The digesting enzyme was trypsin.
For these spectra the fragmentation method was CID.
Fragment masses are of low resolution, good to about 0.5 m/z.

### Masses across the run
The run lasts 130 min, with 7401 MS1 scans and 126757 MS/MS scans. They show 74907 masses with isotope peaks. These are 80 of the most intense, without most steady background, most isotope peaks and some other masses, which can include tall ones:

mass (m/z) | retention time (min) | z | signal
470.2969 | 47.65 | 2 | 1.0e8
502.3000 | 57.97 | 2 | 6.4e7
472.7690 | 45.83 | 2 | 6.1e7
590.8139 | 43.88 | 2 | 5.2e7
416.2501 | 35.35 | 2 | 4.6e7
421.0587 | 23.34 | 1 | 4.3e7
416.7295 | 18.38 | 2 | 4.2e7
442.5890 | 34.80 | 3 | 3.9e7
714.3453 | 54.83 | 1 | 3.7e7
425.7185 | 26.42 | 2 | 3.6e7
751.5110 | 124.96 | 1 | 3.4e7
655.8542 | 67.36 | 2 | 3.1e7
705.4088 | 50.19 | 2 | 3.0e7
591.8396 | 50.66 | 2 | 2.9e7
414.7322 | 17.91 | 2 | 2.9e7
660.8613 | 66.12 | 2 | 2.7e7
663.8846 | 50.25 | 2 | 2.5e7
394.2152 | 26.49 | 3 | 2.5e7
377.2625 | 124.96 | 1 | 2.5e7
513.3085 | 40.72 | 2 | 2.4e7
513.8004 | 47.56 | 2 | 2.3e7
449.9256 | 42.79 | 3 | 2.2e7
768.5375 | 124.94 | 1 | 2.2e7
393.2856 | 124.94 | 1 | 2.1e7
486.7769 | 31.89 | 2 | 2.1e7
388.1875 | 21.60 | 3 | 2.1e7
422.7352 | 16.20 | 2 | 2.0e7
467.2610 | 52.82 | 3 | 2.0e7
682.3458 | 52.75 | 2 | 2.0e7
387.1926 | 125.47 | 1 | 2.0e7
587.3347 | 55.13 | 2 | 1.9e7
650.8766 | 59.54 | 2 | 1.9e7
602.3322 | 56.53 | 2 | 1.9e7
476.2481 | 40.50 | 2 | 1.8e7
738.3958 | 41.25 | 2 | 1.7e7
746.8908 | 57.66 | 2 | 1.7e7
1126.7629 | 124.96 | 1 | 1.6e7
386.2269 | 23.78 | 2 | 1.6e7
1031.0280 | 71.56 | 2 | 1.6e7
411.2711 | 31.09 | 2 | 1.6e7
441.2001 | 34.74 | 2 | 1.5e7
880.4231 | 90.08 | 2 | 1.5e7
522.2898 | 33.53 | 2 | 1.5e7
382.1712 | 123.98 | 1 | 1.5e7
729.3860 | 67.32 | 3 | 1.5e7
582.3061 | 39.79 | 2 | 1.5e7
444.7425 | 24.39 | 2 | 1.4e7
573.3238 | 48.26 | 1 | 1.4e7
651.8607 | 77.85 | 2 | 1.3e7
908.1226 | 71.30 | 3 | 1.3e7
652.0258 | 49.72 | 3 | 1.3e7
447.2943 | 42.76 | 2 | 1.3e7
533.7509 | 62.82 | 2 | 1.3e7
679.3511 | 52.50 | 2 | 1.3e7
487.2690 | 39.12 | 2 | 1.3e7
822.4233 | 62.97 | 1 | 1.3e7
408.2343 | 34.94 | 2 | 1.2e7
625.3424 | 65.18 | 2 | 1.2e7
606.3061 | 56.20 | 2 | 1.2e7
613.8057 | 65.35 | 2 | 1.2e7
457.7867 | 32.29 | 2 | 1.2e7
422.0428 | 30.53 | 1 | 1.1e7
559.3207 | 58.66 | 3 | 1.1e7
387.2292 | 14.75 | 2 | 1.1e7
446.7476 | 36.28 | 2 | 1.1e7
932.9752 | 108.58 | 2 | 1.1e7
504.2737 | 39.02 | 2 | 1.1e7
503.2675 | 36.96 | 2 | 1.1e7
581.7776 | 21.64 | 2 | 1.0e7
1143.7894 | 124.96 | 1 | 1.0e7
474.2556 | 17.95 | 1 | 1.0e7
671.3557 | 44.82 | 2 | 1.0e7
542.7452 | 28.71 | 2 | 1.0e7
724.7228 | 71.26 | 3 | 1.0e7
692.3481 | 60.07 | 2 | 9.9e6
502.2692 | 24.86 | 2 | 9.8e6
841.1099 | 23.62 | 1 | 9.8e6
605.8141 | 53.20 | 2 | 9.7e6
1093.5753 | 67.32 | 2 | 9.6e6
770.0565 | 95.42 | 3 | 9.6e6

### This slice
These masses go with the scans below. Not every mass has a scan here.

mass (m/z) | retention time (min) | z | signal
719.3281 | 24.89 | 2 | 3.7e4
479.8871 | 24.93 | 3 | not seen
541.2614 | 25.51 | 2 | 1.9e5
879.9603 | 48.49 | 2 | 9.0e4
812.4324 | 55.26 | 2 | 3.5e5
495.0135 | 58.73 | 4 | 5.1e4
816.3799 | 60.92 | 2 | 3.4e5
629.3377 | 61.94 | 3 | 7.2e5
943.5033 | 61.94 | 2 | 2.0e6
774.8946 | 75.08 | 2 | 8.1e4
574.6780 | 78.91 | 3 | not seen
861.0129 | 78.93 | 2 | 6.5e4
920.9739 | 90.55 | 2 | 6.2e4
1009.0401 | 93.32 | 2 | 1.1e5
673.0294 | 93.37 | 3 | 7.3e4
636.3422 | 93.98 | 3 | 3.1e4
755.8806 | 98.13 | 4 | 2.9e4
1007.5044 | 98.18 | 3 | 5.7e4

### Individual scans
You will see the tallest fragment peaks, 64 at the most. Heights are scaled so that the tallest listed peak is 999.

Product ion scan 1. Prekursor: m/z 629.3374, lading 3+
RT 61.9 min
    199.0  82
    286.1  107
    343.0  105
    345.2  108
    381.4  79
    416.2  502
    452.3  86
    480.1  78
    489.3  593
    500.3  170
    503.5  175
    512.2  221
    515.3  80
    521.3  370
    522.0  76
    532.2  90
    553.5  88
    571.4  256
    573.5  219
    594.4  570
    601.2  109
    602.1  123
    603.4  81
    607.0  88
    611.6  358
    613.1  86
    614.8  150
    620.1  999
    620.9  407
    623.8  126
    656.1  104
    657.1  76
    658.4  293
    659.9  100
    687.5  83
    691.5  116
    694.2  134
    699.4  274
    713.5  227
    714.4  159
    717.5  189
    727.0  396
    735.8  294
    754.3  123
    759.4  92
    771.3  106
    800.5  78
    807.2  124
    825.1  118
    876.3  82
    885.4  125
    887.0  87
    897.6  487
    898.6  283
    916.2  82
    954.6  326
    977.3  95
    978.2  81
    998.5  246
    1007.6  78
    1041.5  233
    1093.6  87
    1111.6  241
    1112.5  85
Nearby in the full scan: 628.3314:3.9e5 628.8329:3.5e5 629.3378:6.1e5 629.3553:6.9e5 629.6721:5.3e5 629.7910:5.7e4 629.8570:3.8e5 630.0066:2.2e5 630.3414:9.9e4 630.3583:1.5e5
Likeliest peptide: ALSEVAGAPLPYDSVAAVR
Reliability: 99%
Fragment annotation:
345.2 → y3
416.2 → y4
480.1 → y9-H2O++
489.3 → y9++
500.3 → b5
515.3 → y5
571.4 → b6
594.4 → y11++
658.4 → y13++
694.2 → y14++
699.4 → b8
717.5 → y7
727.0 → b15-H2O++
735.8 → b15++
771.3 → b16++
807.2 → b17++
977.3 → y9

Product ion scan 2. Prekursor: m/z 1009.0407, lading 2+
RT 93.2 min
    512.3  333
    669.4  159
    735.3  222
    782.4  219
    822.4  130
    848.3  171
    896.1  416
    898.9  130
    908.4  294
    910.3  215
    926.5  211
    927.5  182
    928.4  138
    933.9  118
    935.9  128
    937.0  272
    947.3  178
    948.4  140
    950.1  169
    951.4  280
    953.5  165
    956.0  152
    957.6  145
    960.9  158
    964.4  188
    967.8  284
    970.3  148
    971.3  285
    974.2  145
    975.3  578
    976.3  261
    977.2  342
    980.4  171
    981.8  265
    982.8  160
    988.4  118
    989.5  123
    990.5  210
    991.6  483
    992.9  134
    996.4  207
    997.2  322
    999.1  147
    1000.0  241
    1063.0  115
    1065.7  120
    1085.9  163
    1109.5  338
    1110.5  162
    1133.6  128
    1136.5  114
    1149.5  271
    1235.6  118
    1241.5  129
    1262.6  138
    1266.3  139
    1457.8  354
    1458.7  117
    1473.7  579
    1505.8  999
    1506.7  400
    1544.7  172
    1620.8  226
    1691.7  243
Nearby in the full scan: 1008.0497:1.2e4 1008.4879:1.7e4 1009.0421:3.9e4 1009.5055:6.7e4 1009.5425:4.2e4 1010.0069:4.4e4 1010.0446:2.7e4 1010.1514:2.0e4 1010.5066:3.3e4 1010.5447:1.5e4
Likeliest peptide: LIVADPDAILDVLTYEEK
Reliability: 99%
Fragment annotation:
512.3 → b5
669.4 → y5
782.4 → y6
896.1 → y16++
908.4 → b9
996.4 → y8
1000.0 → prec-H2O++
1109.5 → y9
1110.5 → y9 isotope
1136.5 → b11
1235.6 → b12
1505.8 → y13
1506.7 → y13 isotope
1620.8 → y14
1691.7 → y15

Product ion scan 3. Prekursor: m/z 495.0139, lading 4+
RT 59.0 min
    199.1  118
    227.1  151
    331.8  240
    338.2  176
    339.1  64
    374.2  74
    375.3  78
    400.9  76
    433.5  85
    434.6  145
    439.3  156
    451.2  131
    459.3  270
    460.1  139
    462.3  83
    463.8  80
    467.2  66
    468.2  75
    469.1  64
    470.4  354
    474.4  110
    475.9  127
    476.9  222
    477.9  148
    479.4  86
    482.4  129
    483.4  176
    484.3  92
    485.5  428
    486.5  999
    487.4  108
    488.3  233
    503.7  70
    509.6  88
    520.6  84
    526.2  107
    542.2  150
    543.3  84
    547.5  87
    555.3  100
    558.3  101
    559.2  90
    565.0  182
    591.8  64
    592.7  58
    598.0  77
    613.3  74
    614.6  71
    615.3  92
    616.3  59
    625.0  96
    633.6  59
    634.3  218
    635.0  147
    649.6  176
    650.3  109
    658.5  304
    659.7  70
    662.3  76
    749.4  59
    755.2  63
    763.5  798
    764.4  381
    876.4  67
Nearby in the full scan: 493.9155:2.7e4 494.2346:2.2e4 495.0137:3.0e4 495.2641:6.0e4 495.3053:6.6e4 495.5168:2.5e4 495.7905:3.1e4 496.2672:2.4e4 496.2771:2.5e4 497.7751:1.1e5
Likeliest peptide: WVDEHLVHVLSPNIYR
Reliability: 90%
Fragment annotation:
331.8 → y5++
338.2 → y2
375.3 → y6++
451.2 → y3
483.4 → y12+++
558.3 → b9++
615.3 → b10++
649.6 → b11-H2O++
658.5 → b11++
662.3 → y5
749.4 → y6

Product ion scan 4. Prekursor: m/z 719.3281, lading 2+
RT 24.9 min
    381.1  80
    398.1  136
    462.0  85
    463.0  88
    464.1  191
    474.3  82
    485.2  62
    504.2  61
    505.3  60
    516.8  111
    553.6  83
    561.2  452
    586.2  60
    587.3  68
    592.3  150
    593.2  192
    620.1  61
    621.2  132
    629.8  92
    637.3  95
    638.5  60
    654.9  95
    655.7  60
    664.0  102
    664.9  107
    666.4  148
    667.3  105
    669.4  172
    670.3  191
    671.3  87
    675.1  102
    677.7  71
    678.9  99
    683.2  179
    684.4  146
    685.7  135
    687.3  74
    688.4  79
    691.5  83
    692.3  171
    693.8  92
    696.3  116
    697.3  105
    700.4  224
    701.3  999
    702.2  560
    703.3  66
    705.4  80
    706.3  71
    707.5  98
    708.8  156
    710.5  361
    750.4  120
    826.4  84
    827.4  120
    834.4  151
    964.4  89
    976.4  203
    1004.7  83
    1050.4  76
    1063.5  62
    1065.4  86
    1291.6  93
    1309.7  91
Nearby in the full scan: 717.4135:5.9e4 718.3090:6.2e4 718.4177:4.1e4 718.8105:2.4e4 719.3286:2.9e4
Likeliest peptide: KEDGEEGGGGFIDK
Reliability: 98%
Fragment annotation:
504.2 → y4-H2O
561.2 → y5-H2O
670.3 → b6-H2O
688.4 → b6
710.5 → prec-H2O++
750.4 → y8
1063.5 → b11
1065.4 → y11
1291.6 → b13
1309.7 → y13

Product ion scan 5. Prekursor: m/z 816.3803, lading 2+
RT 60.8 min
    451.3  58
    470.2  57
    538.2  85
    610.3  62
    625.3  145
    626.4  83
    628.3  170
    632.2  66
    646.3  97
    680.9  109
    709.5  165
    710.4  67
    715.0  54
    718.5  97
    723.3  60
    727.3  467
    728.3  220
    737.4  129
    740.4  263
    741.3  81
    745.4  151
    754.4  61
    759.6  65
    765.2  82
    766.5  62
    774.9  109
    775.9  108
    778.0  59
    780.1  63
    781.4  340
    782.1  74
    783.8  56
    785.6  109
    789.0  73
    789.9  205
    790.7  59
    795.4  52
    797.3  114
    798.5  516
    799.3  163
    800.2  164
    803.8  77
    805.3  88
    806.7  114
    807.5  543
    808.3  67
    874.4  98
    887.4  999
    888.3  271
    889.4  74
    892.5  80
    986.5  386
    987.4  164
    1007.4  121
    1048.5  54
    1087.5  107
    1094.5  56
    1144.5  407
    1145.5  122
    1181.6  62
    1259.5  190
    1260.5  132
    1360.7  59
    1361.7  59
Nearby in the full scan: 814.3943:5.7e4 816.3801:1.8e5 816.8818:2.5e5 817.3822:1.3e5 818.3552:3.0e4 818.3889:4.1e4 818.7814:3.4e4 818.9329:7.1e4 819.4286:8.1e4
Likeliest peptide: GTLTDGTVFDSSFER
Reliability: 99%
Fragment annotation:
451.3 → y3
470.2 → b5-H2O
538.2 → y4
625.3 → y5
628.3 → b7-H2O
646.3 → b7
680.9 → y12++
723.3 → y6-NH3
727.3 → b8-H2O
728.3 → b8-H2O isotope
737.4 → y13++
740.4 → y6
741.3 → y6 isotope
745.4 → b8
807.5 → prec-H2O++
874.4 → b9-H2O
887.4 → y7
888.3 → y7 isotope
892.5 → b9
986.5 → y8
987.4 → y8 isotope
1007.4 → b10
1087.5 → y9
1094.5 → b11
1144.5 → y10
1145.5 → y10 isotope
1181.6 → b12
1259.5 → y11
1260.5 → y11 isotope
1360.7 → y12
1361.7 → y12 isotope

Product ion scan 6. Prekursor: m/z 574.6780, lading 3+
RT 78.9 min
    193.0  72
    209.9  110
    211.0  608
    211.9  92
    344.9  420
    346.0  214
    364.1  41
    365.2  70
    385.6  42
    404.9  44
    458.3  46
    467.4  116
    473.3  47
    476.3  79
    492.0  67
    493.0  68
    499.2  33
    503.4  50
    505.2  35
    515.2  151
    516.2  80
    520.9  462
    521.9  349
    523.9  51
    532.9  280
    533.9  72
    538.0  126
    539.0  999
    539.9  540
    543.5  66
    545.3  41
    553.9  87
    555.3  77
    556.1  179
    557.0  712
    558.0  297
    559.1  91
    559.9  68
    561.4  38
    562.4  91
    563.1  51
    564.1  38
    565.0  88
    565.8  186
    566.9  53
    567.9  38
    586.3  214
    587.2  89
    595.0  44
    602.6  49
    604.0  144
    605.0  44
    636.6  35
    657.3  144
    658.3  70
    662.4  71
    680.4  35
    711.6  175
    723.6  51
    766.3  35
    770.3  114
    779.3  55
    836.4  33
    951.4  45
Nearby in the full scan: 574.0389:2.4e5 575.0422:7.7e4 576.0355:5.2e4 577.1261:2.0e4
Likeliest peptide: EGIPIGIVTAIAAPASIK picked at isotope +1
Reliability: 90%
Fragment annotation:
467.4 → b10-H2O++
476.3 → b10++
515.2 → y5
520.9 → y11++
532.9 → b11++
586.3 → y6
587.2 → y6 isotope
604.0 → b13++
657.3 → y7
658.3 → y7 isotope
662.4 → b7-H2O
680.4 → b7
711.6 → y15++
770.3 → y8
779.3 → b8
951.4 → b10

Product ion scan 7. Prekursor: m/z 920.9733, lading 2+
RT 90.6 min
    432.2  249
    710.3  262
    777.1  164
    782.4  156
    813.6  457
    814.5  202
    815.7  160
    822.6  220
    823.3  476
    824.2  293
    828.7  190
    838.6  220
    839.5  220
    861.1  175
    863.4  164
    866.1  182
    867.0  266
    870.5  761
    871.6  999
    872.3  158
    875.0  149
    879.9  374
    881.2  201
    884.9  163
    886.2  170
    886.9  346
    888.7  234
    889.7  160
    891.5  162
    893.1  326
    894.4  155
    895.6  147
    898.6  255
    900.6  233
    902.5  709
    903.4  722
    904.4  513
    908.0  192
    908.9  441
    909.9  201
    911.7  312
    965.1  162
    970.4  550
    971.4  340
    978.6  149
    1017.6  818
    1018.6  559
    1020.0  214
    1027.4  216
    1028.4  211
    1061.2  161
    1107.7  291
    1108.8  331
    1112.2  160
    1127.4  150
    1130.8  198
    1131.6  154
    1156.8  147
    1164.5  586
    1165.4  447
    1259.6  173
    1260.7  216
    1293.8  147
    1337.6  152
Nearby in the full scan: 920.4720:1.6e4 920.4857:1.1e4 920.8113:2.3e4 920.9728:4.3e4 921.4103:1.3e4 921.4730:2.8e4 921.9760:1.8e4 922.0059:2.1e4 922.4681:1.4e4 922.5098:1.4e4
Likeliest peptide: C[Carbamidomethyl]YQEEIFGPVLLLMK picked at isotope +1
Reliability: 80%
Fragment annotation:
710.3 → b5
813.6 → y7
814.5 → y7 isotope
823.3 → b6
824.2 → b6 isotope
870.5 → y8
911.7 → prec-H2O++
970.4 → b7
971.4 → b7 isotope
1017.6 → y9
1018.6 → y9 isotope
1027.4 → b8
1130.8 → y10
1131.6 → y10 isotope

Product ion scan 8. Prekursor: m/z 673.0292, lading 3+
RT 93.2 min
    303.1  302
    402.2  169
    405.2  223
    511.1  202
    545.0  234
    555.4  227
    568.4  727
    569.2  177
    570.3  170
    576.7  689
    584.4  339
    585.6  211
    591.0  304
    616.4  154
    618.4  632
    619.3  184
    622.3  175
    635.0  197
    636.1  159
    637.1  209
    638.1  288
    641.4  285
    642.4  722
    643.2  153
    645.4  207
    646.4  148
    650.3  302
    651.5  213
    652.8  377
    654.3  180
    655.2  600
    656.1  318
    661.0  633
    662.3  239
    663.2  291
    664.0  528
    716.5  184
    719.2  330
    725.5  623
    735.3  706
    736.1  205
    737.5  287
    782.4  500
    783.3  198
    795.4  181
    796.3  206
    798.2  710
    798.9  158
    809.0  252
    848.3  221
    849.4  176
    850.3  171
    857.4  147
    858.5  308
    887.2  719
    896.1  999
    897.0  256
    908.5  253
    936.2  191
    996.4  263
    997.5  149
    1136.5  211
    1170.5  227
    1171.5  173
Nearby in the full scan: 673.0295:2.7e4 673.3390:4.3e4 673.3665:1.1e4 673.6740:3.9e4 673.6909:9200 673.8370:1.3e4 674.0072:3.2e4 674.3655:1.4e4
Same neutral mass as scan 2, in a different charge state and at about the same time. Recurring here: that scan's b9, b11, y6, y8 and y16++.
Likeliest peptide: LIVADPDAILDVLTYEEK
Reliability: 90%
Fragment annotation:
405.2 → y3
555.4 → y9++
568.4 → y4
569.2 → y4 isotope
618.4 → b12++
716.5 → b14-H2O++
725.5 → b14++
782.4 → y6
783.3 → y6 isotope
795.4 → b8
798.2 → b15-H2O++
896.1 → y16++
908.5 → b9
936.2 → b17++
996.4 → y8
997.5 → y8 isotope
1136.5 → b11

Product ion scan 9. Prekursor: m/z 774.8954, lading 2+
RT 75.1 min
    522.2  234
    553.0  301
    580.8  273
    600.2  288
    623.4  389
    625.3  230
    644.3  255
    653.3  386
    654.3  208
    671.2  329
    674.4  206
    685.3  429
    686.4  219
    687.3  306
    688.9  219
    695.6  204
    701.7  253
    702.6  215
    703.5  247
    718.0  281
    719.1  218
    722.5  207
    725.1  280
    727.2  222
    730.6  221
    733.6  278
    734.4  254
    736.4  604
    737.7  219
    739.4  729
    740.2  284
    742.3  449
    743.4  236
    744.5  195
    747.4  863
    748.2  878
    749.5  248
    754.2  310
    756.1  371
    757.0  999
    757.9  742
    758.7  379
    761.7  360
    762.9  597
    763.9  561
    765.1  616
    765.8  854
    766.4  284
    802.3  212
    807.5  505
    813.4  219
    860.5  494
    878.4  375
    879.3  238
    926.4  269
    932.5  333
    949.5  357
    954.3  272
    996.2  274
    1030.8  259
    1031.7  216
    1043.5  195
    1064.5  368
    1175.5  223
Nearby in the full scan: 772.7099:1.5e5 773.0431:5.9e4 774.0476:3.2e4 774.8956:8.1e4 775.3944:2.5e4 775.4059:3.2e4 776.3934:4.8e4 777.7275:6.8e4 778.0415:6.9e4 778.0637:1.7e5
Likeliest peptide: ELMDSLIQITEEK
Reliability: 30%
Fragment annotation:
747.4 → y6
765.8 → prec-H2O++
802.3 → b7
860.5 → y7
1043.5 → b9
1175.5 → y10

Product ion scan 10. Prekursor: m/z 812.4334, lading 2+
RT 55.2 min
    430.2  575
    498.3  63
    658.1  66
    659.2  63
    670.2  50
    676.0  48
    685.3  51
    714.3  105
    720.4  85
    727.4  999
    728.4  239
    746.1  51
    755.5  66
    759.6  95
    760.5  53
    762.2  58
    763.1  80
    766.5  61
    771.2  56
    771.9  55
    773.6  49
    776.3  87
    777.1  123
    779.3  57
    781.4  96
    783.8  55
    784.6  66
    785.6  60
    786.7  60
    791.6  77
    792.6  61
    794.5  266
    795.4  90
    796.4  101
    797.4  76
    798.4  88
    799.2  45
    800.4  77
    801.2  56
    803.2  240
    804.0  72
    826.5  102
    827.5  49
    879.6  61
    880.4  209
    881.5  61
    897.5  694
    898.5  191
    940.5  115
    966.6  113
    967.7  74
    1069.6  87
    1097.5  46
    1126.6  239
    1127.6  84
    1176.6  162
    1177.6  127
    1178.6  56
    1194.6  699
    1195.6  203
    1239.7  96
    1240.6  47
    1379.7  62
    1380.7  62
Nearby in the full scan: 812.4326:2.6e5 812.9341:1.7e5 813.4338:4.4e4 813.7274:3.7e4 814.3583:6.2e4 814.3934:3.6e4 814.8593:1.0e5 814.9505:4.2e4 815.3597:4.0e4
Likeliest peptide: LAAELGENVPSLPEGK
Reliability: 99%
Fragment annotation:
430.2 → y4
498.3 → b5
720.4 → y14++
727.4 → y7
728.4 → y7 isotope
781.4 → b8-NH3
798.4 → b8
799.2 → b8 isotope
803.2 → prec-H2O++
826.5 → y8
827.5 → y8 isotope
879.6 → b9-H2O
880.4 → b9-NH3
881.5 → b9-NH3 isotope
897.5 → b9
898.5 → b9 isotope
940.5 → y9
1069.6 → y10
1126.6 → y11
1127.6 → y11 isotope
1176.6 → b12-H2O
1194.6 → b12
1195.6 → b12 isotope
1239.7 → y12
1240.6 → y12 isotope

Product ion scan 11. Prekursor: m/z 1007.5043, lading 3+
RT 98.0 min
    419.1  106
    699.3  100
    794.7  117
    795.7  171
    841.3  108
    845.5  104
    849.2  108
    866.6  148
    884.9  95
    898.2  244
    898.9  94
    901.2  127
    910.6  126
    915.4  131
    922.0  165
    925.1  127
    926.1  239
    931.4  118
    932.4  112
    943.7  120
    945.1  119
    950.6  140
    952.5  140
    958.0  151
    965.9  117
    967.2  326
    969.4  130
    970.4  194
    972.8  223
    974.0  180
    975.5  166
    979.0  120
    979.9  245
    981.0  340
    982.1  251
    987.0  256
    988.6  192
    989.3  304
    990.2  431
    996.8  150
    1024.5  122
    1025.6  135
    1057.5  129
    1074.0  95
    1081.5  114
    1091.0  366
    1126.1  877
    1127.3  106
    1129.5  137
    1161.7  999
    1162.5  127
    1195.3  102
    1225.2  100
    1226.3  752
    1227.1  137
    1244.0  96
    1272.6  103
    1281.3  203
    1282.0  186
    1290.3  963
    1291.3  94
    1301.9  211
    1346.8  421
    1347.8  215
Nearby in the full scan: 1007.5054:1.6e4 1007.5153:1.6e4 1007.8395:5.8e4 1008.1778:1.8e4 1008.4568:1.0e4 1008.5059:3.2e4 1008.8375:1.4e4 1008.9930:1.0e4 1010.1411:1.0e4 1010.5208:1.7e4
Likeliest peptide: AVSALQEAAESYLVGLFEDTNLC[Carbamidomethyl]AIHAK
Reliability: 90%
Fragment annotation:
699.3 → y6 or b7
841.3 → b9
866.6 → b17-H2O++
901.2 → y16++
922.0 → y25+++
952.5 → b10-H2O
970.4 → b10
1057.5 → b11
1091.0 → y19++
1126.1 → y20++
1161.7 → y21++ or b22++
1226.3 → y22++
1290.3 → y23++
1346.8 → y24++

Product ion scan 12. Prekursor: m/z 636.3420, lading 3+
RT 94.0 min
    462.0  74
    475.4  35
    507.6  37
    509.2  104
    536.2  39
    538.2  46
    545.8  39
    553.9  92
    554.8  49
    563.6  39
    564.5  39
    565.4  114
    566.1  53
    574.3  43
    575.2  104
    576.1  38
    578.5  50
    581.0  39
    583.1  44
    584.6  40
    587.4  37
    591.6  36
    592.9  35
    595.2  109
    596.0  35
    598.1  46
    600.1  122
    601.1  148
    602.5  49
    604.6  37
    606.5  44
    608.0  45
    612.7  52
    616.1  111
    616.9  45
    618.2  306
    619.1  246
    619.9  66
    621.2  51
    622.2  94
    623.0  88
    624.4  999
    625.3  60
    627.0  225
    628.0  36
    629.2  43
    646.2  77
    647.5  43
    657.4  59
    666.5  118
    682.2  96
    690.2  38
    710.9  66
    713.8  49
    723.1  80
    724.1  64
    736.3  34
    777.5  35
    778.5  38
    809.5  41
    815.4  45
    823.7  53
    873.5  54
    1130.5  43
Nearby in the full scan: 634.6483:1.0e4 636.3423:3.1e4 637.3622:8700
Likeliest peptide: ELGNLLQMTFLALNSNK picked at isotope +1
Reliability: 30%
Alternative assignments: EIGNLLQMTFLALNSNK picked at isotope +1 - 30%
Fragment annotation (first sequence):
462.0 → y4
509.2 → b5-H2O
565.4 → b10-H2O++
575.2 → y5
576.1 → y5 isotope
622.2 → b6-H2O or b11-H2O++
646.2 → y6
666.5 → b12++
723.1 → b13++

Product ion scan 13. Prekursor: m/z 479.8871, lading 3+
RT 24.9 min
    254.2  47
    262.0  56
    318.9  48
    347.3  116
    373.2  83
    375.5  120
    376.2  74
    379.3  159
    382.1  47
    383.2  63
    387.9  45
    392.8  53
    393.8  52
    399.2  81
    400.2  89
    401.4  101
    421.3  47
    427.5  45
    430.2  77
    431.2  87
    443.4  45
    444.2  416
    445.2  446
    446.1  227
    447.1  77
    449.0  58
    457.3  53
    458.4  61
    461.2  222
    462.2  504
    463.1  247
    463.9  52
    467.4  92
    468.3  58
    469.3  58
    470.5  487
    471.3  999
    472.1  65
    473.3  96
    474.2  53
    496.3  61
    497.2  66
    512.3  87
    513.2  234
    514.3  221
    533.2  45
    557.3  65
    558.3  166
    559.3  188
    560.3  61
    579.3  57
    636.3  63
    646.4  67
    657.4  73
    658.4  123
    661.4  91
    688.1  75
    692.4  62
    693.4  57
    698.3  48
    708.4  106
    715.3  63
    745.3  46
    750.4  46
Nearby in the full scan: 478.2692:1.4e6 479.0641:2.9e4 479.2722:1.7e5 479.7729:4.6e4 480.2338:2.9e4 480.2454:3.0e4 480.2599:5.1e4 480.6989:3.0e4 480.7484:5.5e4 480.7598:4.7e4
Likeliest peptide: KEDGEEGGGGFIDK
Reliability: 99%
Fragment annotation:
347.3 → y7++
373.2 → b3 or b7++
375.5 → y3
559.3 → b5
560.3 → b5 isotope
579.3 → y5
636.3 → y6
745.3 → b7
750.4 → y8

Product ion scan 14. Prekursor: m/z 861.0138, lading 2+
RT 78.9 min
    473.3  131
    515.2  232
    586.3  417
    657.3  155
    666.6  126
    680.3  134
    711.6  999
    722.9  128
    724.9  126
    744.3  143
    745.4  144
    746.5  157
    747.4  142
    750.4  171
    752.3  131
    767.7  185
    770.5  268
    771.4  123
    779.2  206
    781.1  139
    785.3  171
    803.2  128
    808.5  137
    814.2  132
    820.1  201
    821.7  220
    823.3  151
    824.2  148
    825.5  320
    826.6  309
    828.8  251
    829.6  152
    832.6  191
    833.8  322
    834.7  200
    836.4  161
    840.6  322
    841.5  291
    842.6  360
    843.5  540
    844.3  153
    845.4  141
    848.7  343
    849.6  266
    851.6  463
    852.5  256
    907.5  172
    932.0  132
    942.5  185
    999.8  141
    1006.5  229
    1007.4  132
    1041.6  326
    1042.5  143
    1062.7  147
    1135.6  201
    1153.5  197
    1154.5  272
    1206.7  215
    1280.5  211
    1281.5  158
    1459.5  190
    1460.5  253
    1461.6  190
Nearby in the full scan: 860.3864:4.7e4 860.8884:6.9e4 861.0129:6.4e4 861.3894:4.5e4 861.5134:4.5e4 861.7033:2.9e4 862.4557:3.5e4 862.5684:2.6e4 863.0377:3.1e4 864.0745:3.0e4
Likeliest peptide: EGIPIGIVTAIAAPASIK
Reliability: 99%
Fragment annotation:
515.2 → y5
586.3 → y6
657.3 → y7
680.3 → b7
711.6 → y15++
770.5 → y8
771.4 → y8 isotope
841.5 → y9
851.6 → prec-H2O++
942.5 → y10
1041.6 → y11
1042.5 → y11 isotope
1135.6 → b12
1206.7 → b13

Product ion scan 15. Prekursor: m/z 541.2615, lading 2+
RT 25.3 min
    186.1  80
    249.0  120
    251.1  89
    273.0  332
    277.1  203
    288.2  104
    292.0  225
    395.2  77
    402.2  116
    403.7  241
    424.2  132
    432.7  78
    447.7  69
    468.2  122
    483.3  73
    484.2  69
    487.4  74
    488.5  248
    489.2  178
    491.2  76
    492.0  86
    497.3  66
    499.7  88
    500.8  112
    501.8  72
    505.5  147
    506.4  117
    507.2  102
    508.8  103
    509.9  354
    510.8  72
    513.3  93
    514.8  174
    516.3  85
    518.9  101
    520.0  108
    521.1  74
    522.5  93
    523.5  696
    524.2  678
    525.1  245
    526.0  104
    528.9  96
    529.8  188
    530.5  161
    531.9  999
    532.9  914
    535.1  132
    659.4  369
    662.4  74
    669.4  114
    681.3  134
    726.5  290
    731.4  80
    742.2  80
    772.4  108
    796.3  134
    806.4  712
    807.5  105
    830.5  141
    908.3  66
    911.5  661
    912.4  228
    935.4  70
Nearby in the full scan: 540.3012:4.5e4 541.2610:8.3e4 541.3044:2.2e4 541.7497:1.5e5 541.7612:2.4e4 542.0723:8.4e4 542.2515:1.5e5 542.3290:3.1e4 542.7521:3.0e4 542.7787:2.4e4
Likeliest peptide: AVDDGVNTYK
Reliability: 95%
Fragment annotation:
292.0 → y2-H2O
531.9 → prec-H2O++
681.3 → y6
772.4 → b8
796.3 → y7
911.5 → y8
912.4 → y8 isotope
935.4 → b9

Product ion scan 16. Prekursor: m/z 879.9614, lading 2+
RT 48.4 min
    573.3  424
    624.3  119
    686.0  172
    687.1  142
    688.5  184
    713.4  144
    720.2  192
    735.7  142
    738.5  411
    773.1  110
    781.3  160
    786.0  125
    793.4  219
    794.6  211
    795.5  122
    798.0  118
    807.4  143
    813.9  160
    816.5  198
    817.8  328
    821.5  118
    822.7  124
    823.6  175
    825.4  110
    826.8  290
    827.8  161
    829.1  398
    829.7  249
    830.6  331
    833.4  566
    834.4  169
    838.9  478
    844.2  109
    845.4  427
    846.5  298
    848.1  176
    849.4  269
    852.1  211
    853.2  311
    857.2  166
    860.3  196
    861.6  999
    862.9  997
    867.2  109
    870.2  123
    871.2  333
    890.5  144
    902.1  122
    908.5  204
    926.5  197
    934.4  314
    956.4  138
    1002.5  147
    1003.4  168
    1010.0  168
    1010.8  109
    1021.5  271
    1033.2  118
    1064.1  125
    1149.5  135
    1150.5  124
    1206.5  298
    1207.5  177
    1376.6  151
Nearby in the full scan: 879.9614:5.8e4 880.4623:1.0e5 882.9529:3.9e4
Likeliest peptide: VALVGLGQSTPSTAAAC[Carbamidomethyl]R
Reliability: 90%
Fragment annotation:
738.5 → b8
807.4 → b9-H2O
825.4 → b9
830.6 → y17++
833.4 → y8
834.4 → y8 isotope
871.2 → prec-H2O++
908.5 → b10-H2O
926.5 → b10
934.4 → y9
1021.5 → y10
1149.5 → y11
1150.5 → y11 isotope
1206.5 → y12
1207.5 → y12 isotope
1376.6 → y14

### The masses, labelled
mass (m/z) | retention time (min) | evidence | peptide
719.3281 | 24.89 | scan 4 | KEDGEEGGGGFIDK
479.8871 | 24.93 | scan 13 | KEDGEEGGGGFIDK
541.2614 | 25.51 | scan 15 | AVDDGVNTYK
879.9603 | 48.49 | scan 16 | VALVGLGQSTPSTAAAC[Carbamidomethyl]R
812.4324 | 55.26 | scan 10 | LAAELGENVPSLPEGK
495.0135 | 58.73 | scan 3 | WVDEHLVHVLSPNIYR
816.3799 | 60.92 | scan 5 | GTLTDGTVFDSSFER
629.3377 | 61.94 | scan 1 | ALSEVAGAPLPYDSVAAVR
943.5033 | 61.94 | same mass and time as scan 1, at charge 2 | ALSEVAGAPLPYDSVAAVR
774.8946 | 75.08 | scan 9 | ELMDSLIQITEEK (only a guess)
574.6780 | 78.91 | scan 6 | EGIPIGIVTAIAAPASIK picked at isotope +1
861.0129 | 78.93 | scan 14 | EGIPIGIVTAIAAPASIK
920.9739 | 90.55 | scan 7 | C[Carbamidomethyl]YQEEIFGPVLLLMK picked at isotope +1 (uncertain)
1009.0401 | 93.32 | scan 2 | LIVADPDAILDVLTYEEK
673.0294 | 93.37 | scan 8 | LIVADPDAILDVLTYEEK
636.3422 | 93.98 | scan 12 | ELGNLLQMTFLALNSNK picked at isotope +1 (only a guess)
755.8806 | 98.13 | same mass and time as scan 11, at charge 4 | AVSALQEAAESYLVGLFEDTNLC[Carbamidomethyl]AIHAK
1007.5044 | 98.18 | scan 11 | AVSALQEAAESYLVGLFEDTNLC[Carbamidomethyl]AIHAK